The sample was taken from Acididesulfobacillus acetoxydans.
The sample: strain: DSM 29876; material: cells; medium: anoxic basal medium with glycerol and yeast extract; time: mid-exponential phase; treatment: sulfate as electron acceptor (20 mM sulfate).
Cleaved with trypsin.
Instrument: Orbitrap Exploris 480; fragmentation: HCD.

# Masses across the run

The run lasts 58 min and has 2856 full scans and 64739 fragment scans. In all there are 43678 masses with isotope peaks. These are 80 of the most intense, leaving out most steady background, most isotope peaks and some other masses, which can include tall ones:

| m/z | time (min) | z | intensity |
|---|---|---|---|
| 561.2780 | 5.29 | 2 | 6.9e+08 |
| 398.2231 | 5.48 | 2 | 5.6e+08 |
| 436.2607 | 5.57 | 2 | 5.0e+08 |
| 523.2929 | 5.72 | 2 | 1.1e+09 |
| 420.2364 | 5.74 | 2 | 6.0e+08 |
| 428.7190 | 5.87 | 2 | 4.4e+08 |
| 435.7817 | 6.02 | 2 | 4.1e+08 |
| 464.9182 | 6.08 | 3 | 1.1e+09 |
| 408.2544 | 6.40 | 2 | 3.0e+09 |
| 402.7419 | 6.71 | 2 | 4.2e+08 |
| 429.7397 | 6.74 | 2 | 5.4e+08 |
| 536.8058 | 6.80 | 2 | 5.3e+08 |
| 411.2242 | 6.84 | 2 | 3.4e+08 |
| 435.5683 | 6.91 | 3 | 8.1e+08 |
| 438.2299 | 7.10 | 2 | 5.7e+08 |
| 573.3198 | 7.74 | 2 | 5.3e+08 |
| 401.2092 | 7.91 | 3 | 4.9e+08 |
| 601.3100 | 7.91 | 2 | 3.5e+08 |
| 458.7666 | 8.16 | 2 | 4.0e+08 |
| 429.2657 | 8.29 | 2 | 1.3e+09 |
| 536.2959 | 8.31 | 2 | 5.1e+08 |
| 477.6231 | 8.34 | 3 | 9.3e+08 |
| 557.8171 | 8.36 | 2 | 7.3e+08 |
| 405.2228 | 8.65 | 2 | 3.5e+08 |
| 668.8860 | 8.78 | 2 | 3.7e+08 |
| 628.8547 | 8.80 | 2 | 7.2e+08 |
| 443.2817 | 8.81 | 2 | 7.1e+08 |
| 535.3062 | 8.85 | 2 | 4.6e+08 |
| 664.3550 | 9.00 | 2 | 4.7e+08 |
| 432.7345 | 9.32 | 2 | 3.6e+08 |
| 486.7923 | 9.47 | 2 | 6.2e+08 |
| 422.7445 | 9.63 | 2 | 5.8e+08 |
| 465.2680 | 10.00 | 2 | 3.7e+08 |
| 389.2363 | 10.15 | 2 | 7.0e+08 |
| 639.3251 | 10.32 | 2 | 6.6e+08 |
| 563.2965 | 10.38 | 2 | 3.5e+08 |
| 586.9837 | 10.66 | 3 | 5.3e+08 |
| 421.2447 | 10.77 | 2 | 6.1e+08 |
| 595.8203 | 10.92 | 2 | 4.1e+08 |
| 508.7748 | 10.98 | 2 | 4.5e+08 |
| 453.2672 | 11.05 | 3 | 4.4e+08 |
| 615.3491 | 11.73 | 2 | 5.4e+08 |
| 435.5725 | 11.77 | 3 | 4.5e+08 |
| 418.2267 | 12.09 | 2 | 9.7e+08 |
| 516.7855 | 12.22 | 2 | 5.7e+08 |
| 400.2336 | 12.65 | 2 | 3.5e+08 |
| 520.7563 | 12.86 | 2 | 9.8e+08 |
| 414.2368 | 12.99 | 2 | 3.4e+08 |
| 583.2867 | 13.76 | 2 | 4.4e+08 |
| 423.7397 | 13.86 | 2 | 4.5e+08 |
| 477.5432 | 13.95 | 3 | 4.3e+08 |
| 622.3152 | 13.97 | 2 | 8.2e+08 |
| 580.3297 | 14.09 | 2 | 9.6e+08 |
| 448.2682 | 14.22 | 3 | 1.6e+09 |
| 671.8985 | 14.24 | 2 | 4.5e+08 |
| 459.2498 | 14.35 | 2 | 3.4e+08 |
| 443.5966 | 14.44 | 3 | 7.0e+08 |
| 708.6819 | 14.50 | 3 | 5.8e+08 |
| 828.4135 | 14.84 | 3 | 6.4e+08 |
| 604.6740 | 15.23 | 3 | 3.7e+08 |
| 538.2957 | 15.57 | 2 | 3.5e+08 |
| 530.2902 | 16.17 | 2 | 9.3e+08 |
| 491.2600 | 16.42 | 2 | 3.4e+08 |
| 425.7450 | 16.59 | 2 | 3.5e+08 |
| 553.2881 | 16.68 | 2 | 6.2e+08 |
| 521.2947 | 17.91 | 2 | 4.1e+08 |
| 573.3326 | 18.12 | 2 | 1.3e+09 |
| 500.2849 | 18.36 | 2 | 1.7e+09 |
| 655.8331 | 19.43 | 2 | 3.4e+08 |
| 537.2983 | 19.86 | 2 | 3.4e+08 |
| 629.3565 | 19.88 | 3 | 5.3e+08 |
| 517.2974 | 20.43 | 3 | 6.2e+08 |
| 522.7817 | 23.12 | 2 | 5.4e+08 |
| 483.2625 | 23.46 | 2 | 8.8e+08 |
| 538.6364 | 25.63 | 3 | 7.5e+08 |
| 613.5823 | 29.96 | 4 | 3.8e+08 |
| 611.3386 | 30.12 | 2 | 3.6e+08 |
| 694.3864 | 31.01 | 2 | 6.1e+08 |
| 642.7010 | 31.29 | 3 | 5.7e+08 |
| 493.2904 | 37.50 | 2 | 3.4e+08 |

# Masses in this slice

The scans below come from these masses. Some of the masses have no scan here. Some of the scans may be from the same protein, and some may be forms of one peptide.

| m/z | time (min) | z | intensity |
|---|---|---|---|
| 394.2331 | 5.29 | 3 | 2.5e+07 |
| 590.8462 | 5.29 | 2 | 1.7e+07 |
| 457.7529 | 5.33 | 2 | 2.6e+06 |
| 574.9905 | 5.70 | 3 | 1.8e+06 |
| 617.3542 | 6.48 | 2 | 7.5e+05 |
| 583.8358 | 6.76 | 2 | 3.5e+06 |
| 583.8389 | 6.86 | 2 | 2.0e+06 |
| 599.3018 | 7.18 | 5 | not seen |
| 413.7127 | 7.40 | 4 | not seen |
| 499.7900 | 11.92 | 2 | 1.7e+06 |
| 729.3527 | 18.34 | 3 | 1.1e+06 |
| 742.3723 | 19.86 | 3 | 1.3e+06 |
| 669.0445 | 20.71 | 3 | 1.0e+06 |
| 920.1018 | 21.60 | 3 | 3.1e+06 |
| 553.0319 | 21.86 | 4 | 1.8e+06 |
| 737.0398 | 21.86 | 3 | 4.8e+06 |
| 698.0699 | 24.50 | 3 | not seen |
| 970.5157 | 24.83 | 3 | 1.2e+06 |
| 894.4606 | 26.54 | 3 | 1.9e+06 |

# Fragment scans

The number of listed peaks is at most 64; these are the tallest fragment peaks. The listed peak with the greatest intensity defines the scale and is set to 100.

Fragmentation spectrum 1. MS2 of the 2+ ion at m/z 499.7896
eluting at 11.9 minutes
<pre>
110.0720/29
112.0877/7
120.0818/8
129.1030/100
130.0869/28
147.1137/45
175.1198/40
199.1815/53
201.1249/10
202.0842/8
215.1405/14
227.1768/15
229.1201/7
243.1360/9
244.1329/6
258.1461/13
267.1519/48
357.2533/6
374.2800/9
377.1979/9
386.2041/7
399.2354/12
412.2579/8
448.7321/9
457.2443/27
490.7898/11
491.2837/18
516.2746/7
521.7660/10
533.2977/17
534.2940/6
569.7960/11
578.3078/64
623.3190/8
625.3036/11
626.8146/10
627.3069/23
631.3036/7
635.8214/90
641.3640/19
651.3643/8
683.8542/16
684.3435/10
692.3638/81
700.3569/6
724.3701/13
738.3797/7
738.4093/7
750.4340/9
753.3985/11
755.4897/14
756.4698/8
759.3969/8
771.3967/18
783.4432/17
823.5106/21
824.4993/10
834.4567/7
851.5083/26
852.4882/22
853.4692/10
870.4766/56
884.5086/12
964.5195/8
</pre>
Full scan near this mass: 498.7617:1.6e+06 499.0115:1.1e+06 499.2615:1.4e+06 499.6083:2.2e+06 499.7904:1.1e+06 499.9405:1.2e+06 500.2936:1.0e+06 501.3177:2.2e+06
Peak assignments: [(129.10, "y1-18"), (870.48, "y7"), (147.11, "y1"), (130.09, "y1-17"), (783.44, "y6"), (625.30, "b5"), (490.79, "precursor-18^2+"), (753.40, "b6"), (377.20, "b6^2+"), (374.28, "y3"), (120.08, "immonium F"), (834.46, "b7-18"), (357.25, "y3-17")]
Call: KSFFDKVK
Chance of being right: 99%
From: Chaperone protein DnaJ (dnaJ, A0A8S0X2P3)

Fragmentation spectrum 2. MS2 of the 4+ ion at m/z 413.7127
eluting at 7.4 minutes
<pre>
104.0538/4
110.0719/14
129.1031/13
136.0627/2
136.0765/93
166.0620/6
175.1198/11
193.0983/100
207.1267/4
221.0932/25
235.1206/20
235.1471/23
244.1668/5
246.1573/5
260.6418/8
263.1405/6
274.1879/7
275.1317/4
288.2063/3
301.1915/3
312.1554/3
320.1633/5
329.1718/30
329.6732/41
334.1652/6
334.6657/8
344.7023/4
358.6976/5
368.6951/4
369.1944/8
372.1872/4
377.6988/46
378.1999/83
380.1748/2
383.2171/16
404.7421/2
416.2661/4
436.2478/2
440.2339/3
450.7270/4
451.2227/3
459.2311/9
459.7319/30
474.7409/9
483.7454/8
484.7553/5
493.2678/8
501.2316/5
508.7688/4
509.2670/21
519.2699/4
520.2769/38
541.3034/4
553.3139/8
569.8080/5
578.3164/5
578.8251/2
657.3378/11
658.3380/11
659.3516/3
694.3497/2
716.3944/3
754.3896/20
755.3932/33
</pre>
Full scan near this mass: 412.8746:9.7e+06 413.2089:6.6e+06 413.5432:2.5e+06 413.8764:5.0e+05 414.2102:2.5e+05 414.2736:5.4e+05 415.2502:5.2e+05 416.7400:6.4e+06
Peak assignments: [(136.08, "immonium Y"), (110.07, "immonium H"), (129.10, "y1-18"), (474.74, "b8-18^2+"), (483.75, "b8^2+"), (358.70, "b6^2+"), (519.27, "b9^2+"), (716.39, "b6"), (440.23, "b7^2+")]
Call: VRPEPHYSAPQENK
Chance of being right: 90%
From: Translation initiation factor IF-2 (infB, A0A8S0W4N6)

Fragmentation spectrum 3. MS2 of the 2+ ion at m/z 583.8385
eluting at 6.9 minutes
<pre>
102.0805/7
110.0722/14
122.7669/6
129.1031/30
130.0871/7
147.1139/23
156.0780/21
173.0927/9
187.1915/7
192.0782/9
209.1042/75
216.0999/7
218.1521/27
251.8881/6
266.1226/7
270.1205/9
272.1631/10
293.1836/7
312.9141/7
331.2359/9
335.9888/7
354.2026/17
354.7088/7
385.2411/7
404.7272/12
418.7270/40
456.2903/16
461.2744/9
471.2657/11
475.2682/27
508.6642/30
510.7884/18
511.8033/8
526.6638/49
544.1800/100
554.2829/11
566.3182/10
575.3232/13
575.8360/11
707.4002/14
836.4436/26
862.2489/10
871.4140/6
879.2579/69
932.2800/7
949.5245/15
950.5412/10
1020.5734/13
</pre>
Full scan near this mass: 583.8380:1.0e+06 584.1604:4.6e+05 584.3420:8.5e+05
Peak assignments: [(418.73, "b7^2+"), (129.10, "y1-18"), (218.15, "y2"), (475.27, "b8^2+"), (836.44, "b7"), (147.11, "y1"), (510.79, "b9^2+"), (354.20, "b6^2+"), (949.52, "b8"), (110.07, "immonium H"), (707.40, "b6"), (575.32, "precursor-17^2+"), (1020.57, "b9"), (471.27, "b4"), (331.24, "y3"), (216.10, "b2"), (130.09, "y1-17")]
Call: TNVRVHELAK
Chance of being right: 99%
From: Translation initiation factor IF-2 (infB, A0A8S0W4N6)

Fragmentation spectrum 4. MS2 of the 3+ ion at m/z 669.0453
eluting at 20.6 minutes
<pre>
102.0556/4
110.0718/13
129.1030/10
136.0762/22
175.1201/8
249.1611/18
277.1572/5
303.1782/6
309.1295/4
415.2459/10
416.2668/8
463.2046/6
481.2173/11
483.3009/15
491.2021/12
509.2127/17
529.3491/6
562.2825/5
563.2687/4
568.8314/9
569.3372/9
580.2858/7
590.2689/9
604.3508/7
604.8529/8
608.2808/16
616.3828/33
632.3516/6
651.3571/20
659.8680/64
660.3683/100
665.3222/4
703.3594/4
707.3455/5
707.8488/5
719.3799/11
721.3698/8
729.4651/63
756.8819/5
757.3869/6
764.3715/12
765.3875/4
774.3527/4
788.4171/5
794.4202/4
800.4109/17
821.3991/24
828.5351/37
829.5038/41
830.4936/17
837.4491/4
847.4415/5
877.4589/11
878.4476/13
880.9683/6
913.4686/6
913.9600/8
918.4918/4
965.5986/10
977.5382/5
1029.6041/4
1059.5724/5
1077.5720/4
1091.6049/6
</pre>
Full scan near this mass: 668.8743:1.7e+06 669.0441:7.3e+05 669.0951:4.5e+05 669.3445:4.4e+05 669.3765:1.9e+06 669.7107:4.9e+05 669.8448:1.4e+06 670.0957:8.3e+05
Peak assignments: [(110.07, "immonium H"), (764.37, "b7"), (877.46, "b8"), (415.25, "y7^2+"), (129.10, "y1-18"), (1059.57, "b10-18"), (102.06, "immonium E"), (1029.60, "y9"), (1077.57, "b10")]
Call: GDQHVQVLVTVPTKLNEK
Chance of being right: 90%
From: Chaperone protein DnaJ (dnaJ, A0A8S0X2P3)
Further peaks fit a co-eluting peptide: EAGNHVISILGAR/2 at m/z 668.87, with y1 175.12, y3 303.18, y4 416.27, b5 509.21, y5 529.35, b6 608.28, y6 616.38, b7 721.37, y7 729.47, y8 828.54, y9 965.60

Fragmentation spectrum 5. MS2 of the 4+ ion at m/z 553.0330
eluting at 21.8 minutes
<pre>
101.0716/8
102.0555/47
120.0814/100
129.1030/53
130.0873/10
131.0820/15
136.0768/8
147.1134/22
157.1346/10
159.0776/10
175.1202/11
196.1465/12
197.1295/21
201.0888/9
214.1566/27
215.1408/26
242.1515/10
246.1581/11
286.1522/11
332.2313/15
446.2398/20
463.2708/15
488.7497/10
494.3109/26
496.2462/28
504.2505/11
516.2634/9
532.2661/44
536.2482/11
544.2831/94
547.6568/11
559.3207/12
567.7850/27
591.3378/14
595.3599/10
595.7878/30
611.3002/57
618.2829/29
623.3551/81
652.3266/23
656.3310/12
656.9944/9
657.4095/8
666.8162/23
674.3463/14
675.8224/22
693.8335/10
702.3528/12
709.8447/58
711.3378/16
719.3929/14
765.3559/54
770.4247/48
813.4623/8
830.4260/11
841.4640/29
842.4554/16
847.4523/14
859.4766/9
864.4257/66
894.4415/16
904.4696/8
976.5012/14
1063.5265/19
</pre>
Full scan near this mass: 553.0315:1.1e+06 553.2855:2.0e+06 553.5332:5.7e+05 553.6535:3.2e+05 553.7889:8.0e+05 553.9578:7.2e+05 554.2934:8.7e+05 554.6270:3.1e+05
Peak assignments: [(120.08, "immonium F"), (623.36, "b5-18"), (611.30, "y11^2+"), (129.10, "y1-18"), (770.42, "b6-18"), (102.06, "a1"), (532.27, "y9^2+"), (841.46, "b7-18"), (567.79, "y10^2+"), (215.14, "a2"), (494.31, "b4-18"), (666.82, "y12-18^2+"), (675.82, "y12^2+"), (147.11, "y1"), (446.24, "y4-17"), (1063.53, "y9"), (842.46, "b7-17"), (711.34, "y13^2+"), (463.27, "y4"), (332.23, "y3"), (131.08, "internal SA-28"), (719.39, "y6"), (976.50, "y8"), (847.45, "y7"), (591.34, "y5"), (656.33, "y17^3+"), (830.43, "y7-17"), (286.15, "internal RE"), (159.08, "internal SA"), (488.75, "y8^2+"), (130.09, "y1-17"), (201.09, "internal AE"), (859.48, "b7"), (101.07, "immonium Q")]
Call: ELLREFAESASEQQQMGKK
Chance of being right: 99%
From: Chaperone protein DnaJ (dnaJ, A0A8S0X2P3)

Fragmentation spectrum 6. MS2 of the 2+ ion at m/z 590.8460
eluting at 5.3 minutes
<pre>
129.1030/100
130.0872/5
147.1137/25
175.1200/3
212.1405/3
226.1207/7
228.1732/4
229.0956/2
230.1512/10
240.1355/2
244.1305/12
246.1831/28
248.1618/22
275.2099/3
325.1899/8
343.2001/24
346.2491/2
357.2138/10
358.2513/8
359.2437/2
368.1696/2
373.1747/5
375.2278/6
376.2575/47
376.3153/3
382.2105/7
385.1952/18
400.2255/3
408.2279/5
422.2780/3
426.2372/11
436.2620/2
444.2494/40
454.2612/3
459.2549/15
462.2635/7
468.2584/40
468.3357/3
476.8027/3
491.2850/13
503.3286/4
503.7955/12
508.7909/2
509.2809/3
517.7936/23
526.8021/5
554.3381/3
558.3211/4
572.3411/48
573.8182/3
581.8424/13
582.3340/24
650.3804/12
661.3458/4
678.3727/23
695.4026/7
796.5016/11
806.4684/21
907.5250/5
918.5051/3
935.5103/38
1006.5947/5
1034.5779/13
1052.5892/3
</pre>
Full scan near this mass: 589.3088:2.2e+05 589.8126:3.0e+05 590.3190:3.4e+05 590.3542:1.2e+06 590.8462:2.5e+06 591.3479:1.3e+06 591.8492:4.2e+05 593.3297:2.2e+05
Peak assignments: [(129.10, "y1-18"), (468.26, "b8^2+"), (935.51, "b8"), (246.18, "y2"), (147.11, "y1"), (582.33, "precursor-17^2+"), (517.79, "b9^2+"), (678.37, "b6"), (806.47, "b7"), (385.20, "b3"), (459.25, "b8-18^2+"), (1034.58, "b9"), (581.84, "precursor-18^2+"), (650.38, "a6"), (796.50, "y7"), (357.21, "y3-18"), (375.23, "y3"), (130.09, "y1-17"), (228.17, "y2-18"), (661.35, "b6-17"), (503.33, "y4"), (422.28, "internal PPVK"), (476.80, "y8^2+"), (509.28, "b9-17^2+"), (229.10, "b2"), (368.17, "b3-17"), (508.79, "b9-18^2+")]
Call: NNRPPVKEVK
Chance of being right: 99%
From: Translation initiation factor IF-2 (infB, A0A8S0W4N6)

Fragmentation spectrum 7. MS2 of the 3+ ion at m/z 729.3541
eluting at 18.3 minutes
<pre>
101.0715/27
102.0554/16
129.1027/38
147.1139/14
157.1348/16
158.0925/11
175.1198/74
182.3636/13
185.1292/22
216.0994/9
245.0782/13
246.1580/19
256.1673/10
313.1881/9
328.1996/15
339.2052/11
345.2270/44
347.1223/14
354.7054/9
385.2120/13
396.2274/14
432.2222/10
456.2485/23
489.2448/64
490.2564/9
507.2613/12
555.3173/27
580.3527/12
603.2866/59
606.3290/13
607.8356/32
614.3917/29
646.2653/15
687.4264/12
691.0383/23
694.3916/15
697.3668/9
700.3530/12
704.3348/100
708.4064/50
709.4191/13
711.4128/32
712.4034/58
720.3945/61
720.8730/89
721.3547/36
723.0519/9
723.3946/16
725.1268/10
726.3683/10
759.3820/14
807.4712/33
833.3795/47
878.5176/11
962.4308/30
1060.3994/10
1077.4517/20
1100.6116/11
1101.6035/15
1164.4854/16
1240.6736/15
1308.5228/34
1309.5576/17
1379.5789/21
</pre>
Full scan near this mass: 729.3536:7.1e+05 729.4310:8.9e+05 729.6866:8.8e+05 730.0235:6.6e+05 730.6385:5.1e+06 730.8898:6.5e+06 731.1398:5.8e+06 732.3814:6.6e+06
Peak assignments: [(704.33, "y7"), (175.12, "y1"), (489.24, "y5"), (603.29, "y6"), (708.41, "b7"), (833.38, "y8"), (1308.52, "y13"), (807.47, "b8"), (962.43, "y9"), (101.07, "immonium Q"), (185.13, "b2"), (1379.58, "y14"), (1077.45, "y10"), (246.16, "y2"), (102.06, "immonium E"), (1164.49, "y11"), (157.13, "a2"), (646.27, "y13-17^2+"), (396.23, "internal QGPL"), (347.12, "internal SGSD"), (245.08, "internal DE"), (580.35, "b6"), (339.21, "internal PLQ"), (878.52, "b9"), (158.09, "y1-17"), (432.22, "y4"), (216.10, "internal TN"), (313.19, "b3")]
Call: IAQGPLQVASGSDEETNGGEAR
Chance of being right: 99%
From: Translation initiation factor IF-2 (infB, A0A8S0W4N6)

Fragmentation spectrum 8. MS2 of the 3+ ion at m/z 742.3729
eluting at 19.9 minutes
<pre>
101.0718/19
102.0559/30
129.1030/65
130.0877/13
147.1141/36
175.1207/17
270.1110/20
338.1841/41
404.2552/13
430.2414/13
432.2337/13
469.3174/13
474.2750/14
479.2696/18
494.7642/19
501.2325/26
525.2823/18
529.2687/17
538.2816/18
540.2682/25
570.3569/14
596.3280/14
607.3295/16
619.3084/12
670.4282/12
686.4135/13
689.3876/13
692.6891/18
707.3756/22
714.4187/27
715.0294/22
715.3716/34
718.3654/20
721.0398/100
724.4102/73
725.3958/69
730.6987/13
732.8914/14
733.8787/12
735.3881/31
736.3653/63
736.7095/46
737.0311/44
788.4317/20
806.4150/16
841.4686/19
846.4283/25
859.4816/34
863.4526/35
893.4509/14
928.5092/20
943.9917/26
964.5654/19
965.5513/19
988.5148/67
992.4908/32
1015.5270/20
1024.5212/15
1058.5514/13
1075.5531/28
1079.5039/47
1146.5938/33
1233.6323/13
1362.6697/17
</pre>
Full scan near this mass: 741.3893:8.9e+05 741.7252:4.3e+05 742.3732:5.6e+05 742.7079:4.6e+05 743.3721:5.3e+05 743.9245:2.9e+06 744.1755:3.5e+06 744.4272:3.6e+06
Compared with scan 5, the neutral mass is about 15.99 Da heavier. Recurring here: that scan's b7 and y1. Moved by the same mass: that scan's y4 to 479.27, y5 to 607.33, y6 to 735.39, y7 to 863.45, y8 to 992.49.
Peak assignments: [(721.04, "precursor-64^3+"), (988.51, "b8"), (129.10, "y1-18"), (736.37, "precursor-18^3+"), (736.71, "precursor-17^3+"), (147.11, "y1"), (863.45, "y7"), (859.48, "b7"), (1146.59, "b10"), (992.49, "y8"), (735.39, "y6"), (102.06, "a1"), (1075.55, "b9"), (846.43, "y7-17"), (540.27, "y9^2+"), (718.37, "y6-17"), (788.43, "b6"), (1015.53, "y9-64"), (101.07, "immonium Q"), (841.47, "b7-18"), (494.76, "b8^2+"), (538.28, "b9^2+"), (479.27, "y4"), (529.27, "b9-18^2+"), (1362.67, "b12"), (607.33, "y5"), (432.23, "y7^2+"), (430.24, "b7^2+"), (1233.63, "b11"), (130.09, "y1-17"), (619.31, "y11^2+")]
Call: ELLREFAESASEQQQM[+15.9949]GKK
Chance of being right: 99%
From: Chaperone protein DnaJ (dnaJ, A0A8S0X2P3)

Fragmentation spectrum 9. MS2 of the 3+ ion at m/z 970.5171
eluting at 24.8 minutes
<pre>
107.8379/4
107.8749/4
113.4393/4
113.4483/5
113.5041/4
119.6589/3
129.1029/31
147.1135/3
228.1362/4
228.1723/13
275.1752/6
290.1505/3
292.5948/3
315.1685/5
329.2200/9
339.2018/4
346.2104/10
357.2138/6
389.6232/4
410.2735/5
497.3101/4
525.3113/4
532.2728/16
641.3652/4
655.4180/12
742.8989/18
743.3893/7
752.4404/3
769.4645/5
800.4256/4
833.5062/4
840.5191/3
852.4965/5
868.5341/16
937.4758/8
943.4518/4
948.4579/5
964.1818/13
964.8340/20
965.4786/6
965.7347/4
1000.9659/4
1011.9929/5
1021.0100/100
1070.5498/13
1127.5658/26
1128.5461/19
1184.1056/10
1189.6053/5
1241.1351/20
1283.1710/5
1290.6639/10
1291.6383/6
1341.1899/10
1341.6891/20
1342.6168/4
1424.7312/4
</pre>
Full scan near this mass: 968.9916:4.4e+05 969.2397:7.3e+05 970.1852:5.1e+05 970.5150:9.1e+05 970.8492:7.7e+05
Peak assignments: [(1021.01, "y21^2+"), (129.10, "y1-18"), (1127.57, "y23^2+"), (1341.69, "y27^2+ isotope"), (1241.14, "y25^2+"), (742.90, "y15^2+"), (868.53, "b8"), (532.27, "y6"), (1070.55, "y22^2+"), (228.17, "b2"), (964.18, "precursor-18^3+"), (655.42, "b6"), (346.21, "y4"), (1290.66, "y26^2+"), (1184.11, "y24^2+"), (1341.19, "y27^2+"), (329.22, "b3"), (275.18, "y3"), (1011.99, "y21-18^2+"), (769.46, "b7"), (315.17, "internal TVN"), (410.27, "b4-18"), (228.14, "internal NI"), (1424.73, "b14"), (525.31, "b5-17"), (752.44, "b7-17"), (147.11, "y1")]
Call: VKTVNINVPAGSEDGLNLRLNGDGEAGAK picked at isotope +1
Chance of being right: 90%
From: Chaperone protein DnaJ (dnaJ, A0A8S0X2P3)

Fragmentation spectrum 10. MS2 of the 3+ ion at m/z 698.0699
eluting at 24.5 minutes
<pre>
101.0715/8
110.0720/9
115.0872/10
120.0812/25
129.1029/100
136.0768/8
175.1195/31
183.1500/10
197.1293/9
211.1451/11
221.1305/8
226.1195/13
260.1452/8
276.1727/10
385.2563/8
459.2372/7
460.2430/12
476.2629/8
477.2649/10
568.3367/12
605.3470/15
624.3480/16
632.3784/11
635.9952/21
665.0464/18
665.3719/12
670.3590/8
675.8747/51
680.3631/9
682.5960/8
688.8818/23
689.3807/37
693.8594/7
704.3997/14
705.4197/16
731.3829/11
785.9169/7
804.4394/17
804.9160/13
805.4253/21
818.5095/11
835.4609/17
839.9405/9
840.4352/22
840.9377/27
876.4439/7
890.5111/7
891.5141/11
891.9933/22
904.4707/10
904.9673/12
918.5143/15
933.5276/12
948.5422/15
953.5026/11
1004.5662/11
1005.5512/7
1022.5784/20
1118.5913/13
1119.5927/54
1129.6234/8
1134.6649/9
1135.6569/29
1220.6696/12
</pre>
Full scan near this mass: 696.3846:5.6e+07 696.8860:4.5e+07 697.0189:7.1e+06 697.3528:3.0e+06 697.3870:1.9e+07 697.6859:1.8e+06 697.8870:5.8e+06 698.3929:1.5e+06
Peak assignments: [(129.10, "y1-18"), (891.99, "y16^2+"), (665.05, "y18^3+"), (835.46, "y15^2+"), (948.54, "y17^2+"), (197.13, "b2"), (785.92, "y14^2+"), (693.86, "y12^2+")]
Call: VPIIVAIN[+0.9840]KIDKENANPDK
Chance of being right: 20%
Close rivals: VPIIVAINKIDKEN[+0.9840]ANPDK (15%)
Positional isomers that this scan does not fully resolve.
From: Translation initiation factor IF-2 (infB, A0A8S0W4N6), if the peptide is right

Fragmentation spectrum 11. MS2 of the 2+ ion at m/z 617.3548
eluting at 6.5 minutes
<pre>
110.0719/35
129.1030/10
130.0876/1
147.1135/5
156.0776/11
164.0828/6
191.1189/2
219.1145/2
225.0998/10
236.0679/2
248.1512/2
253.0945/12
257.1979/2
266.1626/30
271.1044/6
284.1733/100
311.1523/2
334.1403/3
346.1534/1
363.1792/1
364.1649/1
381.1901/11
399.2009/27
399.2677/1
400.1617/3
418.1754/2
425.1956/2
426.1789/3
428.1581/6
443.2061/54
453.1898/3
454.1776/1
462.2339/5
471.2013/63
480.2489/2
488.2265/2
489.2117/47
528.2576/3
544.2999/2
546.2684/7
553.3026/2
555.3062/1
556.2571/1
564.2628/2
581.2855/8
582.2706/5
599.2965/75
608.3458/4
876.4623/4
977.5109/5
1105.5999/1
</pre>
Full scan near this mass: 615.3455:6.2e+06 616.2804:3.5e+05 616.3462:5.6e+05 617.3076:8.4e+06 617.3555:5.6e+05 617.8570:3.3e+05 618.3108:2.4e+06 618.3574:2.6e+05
Peak assignments: [(129.10, "y1-18"), (147.11, "y1"), (977.51, "y8"), (608.35, "precursor-18^2+"), (876.46, "y7"), (480.25, "y8-18^2+"), (553.30, "y9^2+"), (544.30, "b9^2+"), (257.20, "b2"), (1105.60, "y9"), (130.09, "y1-17")]
Call: KKTPDRVFDK
Chance of being right: 90%
From: Translation initiation factor IF-2 (infB, A0A8S0W4N6)

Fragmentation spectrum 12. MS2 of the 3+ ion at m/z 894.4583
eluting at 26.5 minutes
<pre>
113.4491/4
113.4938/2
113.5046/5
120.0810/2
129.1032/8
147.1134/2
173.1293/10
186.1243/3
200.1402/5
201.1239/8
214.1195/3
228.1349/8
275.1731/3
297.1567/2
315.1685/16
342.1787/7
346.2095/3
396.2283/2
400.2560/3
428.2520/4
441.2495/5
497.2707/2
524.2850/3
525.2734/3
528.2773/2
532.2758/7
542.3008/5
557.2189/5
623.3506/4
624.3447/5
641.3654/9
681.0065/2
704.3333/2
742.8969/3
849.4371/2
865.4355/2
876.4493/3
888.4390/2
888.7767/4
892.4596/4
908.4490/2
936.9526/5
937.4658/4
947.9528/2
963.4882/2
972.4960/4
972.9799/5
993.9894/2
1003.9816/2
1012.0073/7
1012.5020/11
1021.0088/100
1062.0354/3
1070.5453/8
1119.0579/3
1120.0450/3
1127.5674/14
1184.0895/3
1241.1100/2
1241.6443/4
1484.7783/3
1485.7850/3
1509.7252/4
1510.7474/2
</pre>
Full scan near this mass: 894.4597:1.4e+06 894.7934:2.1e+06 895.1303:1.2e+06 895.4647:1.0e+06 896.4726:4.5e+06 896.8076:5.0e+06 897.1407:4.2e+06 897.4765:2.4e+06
Peak assignments: [(1021.01, "y21^2+"), (315.17, "b3"), (1127.57, "y23^2+"), (1012.50, "y21-17^2+"), (173.13, "a2"), (641.37, "b6"), (201.12, "b2"), (228.13, "internal NI"), (1070.55, "y22^2+"), (129.10, "y1-18"), (532.28, "y6"), (342.18, "internal NIN"), (1012.01, "y21-18^2+"), (936.95, "y19^2+"), (200.14, "y2-18"), (542.30, "b5"), (624.34, "b6-17"), (557.22, "internal PAGSED"), (441.25, "internal VNIN"), (428.25, "b4"), (623.35, "b6-18"), (888.78, "precursor-17^3+"), (742.90, "y15^2+"), (400.26, "a4"), (346.21, "y4"), (525.27, "b5-17"), (1184.09, "y24^2+"), (1485.79, "y15 isotope"), (1484.78, "y15"), (275.17, "y3"), (214.12, "internal VN"), (186.12, "internal VN-28"), (524.29, "b5-18"), (1119.06, "y23-17^2+"), (1062.04, "y22-17^2+"), (963.49, "y20-18^2+"), (704.33, "y8"), (297.16, "b3-18"), (1241.11, "y25^2+"), (849.44, "b9-17"), (888.44, "precursor-18^3+"), (908.45, "y18^2+"), (147.11, "y1")]
Call: TVNINVPAGSEDGLNLRLNGDGEAGAK
Chance of being right: 99%
From: Chaperone protein DnaJ (dnaJ, A0A8S0X2P3)

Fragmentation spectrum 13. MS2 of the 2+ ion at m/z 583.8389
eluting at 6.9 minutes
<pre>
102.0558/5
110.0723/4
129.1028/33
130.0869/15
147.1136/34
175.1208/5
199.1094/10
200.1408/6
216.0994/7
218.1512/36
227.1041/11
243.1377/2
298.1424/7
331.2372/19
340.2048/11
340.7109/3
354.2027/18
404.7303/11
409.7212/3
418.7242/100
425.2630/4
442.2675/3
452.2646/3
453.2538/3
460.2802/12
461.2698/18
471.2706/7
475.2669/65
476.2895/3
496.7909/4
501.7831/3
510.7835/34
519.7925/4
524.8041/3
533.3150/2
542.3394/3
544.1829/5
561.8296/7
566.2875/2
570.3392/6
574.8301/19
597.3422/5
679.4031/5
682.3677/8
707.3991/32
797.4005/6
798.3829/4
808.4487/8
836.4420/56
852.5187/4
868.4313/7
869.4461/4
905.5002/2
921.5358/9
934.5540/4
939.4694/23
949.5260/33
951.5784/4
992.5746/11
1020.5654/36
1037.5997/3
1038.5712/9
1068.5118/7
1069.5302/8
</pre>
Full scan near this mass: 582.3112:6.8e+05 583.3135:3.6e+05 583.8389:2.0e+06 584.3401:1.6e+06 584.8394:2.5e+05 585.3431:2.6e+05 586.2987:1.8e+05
Same precursor as scan 3 and at about the same time. The peaks in common include that scan's b7^2+, b8, b8^2+, b9, b9^2+, y1, y2 and y3.
Peak assignments: [(418.72, "b7^2+"), (475.27, "b8^2+"), (836.44, "b7"), (1020.57, "b9"), (218.15, "y2"), (510.78, "b9^2+"), (147.11, "y1"), (129.10, "y1-18"), (949.53, "b8"), (707.40, "b6"), (331.24, "y3"), (574.83, "precursor-18^2+"), (354.20, "b6^2+"), (130.09, "y1-17"), (460.28, "y4"), (992.57, "a9"), (921.54, "a8"), (808.45, "a7"), (216.10, "b2"), (471.27, "b4"), (298.14, "b3-17"), (200.14, "y2-18"), (570.34, "b5"), (102.06, "immonium E"), (679.40, "a6"), (597.34, "y5"), (110.07, "immonium H"), (934.55, "y8-17"), (951.58, "y8"), (476.29, "y8^2+"), (501.78, "b9-18^2+"), (442.27, "y4-18"), (409.72, "b7-18^2+"), (524.80, "y9-17^2+"), (243.14, "internal EL"), (533.32, "y9^2+")]
Call: TNVRVHELAK
Chance of being right: 99%
From: Translation initiation factor IF-2 (infB, A0A8S0W4N6)

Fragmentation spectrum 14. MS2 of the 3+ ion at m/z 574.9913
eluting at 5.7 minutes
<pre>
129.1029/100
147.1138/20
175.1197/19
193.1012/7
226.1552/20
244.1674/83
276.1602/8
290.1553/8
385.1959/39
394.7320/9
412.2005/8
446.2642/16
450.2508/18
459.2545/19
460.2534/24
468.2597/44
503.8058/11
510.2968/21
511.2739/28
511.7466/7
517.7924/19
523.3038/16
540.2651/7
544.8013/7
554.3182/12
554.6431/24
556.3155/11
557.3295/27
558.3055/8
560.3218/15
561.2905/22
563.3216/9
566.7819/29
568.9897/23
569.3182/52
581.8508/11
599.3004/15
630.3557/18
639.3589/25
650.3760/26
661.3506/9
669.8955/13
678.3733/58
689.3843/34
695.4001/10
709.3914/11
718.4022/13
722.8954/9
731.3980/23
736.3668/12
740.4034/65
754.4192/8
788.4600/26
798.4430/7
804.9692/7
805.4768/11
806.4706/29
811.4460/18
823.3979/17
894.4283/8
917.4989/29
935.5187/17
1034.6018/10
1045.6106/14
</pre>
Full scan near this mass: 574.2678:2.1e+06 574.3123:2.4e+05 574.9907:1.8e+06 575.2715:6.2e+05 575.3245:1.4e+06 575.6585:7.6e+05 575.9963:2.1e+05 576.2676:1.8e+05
Against scan 6, this peptide measures about 542.27 Da heavier. The peaks in common include scan 6's b3, b6, b7, b8, b8^2+, b9^2+ and y1. Moved by the same mass: that scan's y2 to 788.46 (y7 here), y3 to 917.50 (y8 here), y4 to 1045.61 (y9 here).
Peak assignments: [(129.10, "y1-18"), (244.17, "y2"), (740.40, "b13^2+"), (678.37, "b6"), (569.32, "precursor-17^3+"), (468.26, "b8^2+"), (385.20, "b3"), (689.38, "y6"), (917.50, "y8"), (806.47, "b7"), (788.46, "y7"), (650.38, "a6"), (639.36, "b11^2+"), (731.40, "b13-18^2+"), (568.99, "precursor-18^3+"), (561.29, "y5"), (226.16, "y2-18"), (147.11, "y1"), (517.79, "b9^2+"), (459.25, "y8^2+"), (630.36, "b11-18^2+"), (450.25, "y8-18^2+"), (935.52, "b8"), (523.30, "y9^2+"), (446.26, "y4"), (1045.61, "y9"), (669.90, "y12^2+"), (805.48, "y14^2+ isotope"), (581.85, "b10^2+"), (661.35, "b6-17"), (394.73, "y7^2+"), (290.16, "b5^2+"), (804.97, "y14^2+"), (193.10, "b3^2+")]
Call: NNRPPVKEVKDTTPK
Chance of being right: 99%
From: Translation initiation factor IF-2 (infB, A0A8S0W4N6)

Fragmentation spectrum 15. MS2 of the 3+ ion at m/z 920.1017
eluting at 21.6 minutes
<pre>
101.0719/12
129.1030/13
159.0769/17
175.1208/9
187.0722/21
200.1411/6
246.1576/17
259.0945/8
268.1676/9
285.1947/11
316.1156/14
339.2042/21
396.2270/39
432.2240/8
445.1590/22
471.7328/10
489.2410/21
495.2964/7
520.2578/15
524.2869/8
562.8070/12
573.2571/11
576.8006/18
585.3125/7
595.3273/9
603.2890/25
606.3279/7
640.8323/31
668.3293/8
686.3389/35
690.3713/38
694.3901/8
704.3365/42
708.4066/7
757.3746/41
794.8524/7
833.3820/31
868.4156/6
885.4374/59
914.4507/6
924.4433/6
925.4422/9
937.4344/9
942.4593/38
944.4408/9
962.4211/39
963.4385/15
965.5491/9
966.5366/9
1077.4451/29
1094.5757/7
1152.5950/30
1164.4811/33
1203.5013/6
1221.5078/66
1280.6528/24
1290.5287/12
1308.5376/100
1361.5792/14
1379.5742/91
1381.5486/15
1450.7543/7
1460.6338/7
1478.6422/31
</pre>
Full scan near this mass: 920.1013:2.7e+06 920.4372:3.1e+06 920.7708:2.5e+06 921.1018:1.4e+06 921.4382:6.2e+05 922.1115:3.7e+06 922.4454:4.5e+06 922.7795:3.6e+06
Compared with scan 7, the neutral mass is about 572.24 Da heavier. The peaks in common include that scan's y6, y7, y8, y9, y10, y11, y13 and y14. Moved by the same mass: that scan's b2 to 757.37 (b7 here), b3 to 885.44 (b8 here), b6 to 1152.60 (b11 here), b7 to 1280.65 (b12 here), b9 to 1450.75 (b14 here).
Peak assignments: [(1308.54, "y13"), (1379.57, "y14"), (1221.51, "y12"), (885.44, "b8"), (704.34, "y7"), (757.37, "b7"), (962.42, "y9"), (396.23, "internal QGPL"), (942.46, "b9"), (690.37, "b13^2+"), (686.34, "b6"), (1164.48, "y11"), (833.38, "y8"), (1478.64, "y15"), (640.83, "b12^2+"), (1152.60, "b11"), (1077.45, "y10"), (603.29, "y6"), (1280.65, "b12"), (445.16, "b4"), (489.24, "y5"), (187.07, "b2"), (339.20, "internal PLQ"), (576.80, "b11^2+"), (159.08, "a2"), (246.16, "y2"), (520.26, "b10^2+"), (316.12, "b3"), (101.07, "immonium Q"), (1290.53, "y13-18"), (573.26, "b5"), (471.73, "b9^2+"), (268.17, "internal GPL"), (175.12, "y1"), (937.43, "y19^2+"), (668.33, "b6-18"), (259.09, "internal EE"), (432.22, "y4"), (794.85, "y16-18^2+"), (1450.75, "b14"), (1460.63, "y15-18"), (868.42, "b8-17"), (1203.50, "y12-18"), (924.44, "b9-18")]
Call: DAEEKIAQGPLQVASGSDEETNGGEAR
Chance of being right: 99%
From: Translation initiation factor IF-2 (infB, A0A8S0W4N6)

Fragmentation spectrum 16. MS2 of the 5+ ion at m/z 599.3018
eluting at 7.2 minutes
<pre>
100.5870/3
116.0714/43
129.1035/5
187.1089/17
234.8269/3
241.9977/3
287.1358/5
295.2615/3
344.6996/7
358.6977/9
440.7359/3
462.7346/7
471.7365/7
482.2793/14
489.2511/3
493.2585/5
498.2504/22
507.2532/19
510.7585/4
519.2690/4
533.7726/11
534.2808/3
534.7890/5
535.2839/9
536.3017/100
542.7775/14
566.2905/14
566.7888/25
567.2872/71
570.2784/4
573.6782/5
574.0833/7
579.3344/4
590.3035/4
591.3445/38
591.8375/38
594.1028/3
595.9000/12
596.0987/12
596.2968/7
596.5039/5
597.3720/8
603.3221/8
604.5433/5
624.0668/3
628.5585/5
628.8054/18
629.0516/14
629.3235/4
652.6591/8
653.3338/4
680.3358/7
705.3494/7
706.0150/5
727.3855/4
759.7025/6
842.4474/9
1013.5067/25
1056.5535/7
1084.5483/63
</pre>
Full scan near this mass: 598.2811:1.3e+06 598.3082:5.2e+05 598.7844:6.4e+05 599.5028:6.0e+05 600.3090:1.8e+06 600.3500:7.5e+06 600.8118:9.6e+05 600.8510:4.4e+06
Peak assignments: [(482.28, "b4"), (595.90, "precursor-17^5+"), (596.10, "precursor-17^5+ isotope"), (358.70, "b6^2+"), (652.66, "y17^3+"), (680.34, "y12^2+"), (596.30, "precursor-17^5+ 2nd isotope"), (705.35, "y19^3+"), (759.70, "y20^3+"), (129.10, "y1-18"), (287.14, "y5-18^2+"), (579.33, "b5"), (519.27, "b9^2+"), (510.76, "b9-17^2+")]
Call: VRPEPHYSAPQENKQSSRPGRDAEEK
Chance of being right: 60%
From: Translation initiation factor IF-2 (infB, A0A8S0W4N6), if the peptide is right

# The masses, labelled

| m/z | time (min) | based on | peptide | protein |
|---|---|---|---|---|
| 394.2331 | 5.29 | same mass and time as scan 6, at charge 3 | NNRPPVKEVK | infB |
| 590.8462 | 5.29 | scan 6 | NNRPPVKEVK | infB |
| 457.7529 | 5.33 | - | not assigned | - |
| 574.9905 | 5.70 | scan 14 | NNRPPVKEVKDTTPK | infB |
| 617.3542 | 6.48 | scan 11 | KKTPDRVFDK | infB |
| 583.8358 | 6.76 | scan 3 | TNVRVHELAK | infB |
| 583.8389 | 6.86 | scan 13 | TNVRVHELAK | infB |
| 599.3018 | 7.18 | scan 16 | VRPEPHYSAPQENKQSSRPGRDAEEK (uncertain) | infB, if the peptide is right |
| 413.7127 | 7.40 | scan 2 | VRPEPHYSAPQENK | infB |
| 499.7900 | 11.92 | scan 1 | KSFFDKVK | dnaJ |
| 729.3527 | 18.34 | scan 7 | IAQGPLQVASGSDEETNGGEAR | infB |
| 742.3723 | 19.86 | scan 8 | ELLREFAESASEQQQM[+15.9949]GKK | dnaJ |
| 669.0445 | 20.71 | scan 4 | GDQHVQVLVTVPTKLNEK | dnaJ |
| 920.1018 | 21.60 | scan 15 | DAEEKIAQGPLQVASGSDEETNGGEAR | infB |
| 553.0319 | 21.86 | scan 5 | ELLREFAESASEQQQMGKK | dnaJ |
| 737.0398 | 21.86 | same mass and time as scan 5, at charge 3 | ELLREFAESASEQQQMGKK | dnaJ |
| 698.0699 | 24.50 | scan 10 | VPIIVAIN[+0.9840]KIDKENANPDK (only a guess) | infB, if the peptide is right |
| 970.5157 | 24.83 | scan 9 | VKTVNINVPAGSEDGLNLRLNGDGEAGAK picked at isotope +1 | dnaJ |
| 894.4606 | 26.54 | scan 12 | TVNINVPAGSEDGLNLRLNGDGEAGAK | dnaJ |

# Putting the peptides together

- Scans 1, 4, 5, 8, 9 and 12: 5 peptides of Chaperone protein DnaJ (dnaJ, A0A8S0X2P3). These scans cover residues 212-240, 322-339 and 342-367 of its 375 residues.
- Scans 2, 3, 6, 7, 11, 13, 14 and 15: 7 peptides of Translation initiation factor IF-2 (infB, A0A8S0W4N6). These scans cover residues 2-11, 60-73, 81-107, 430-439 and 454-468 of its 1048 residues. Scans 10 and 16 may belong here too.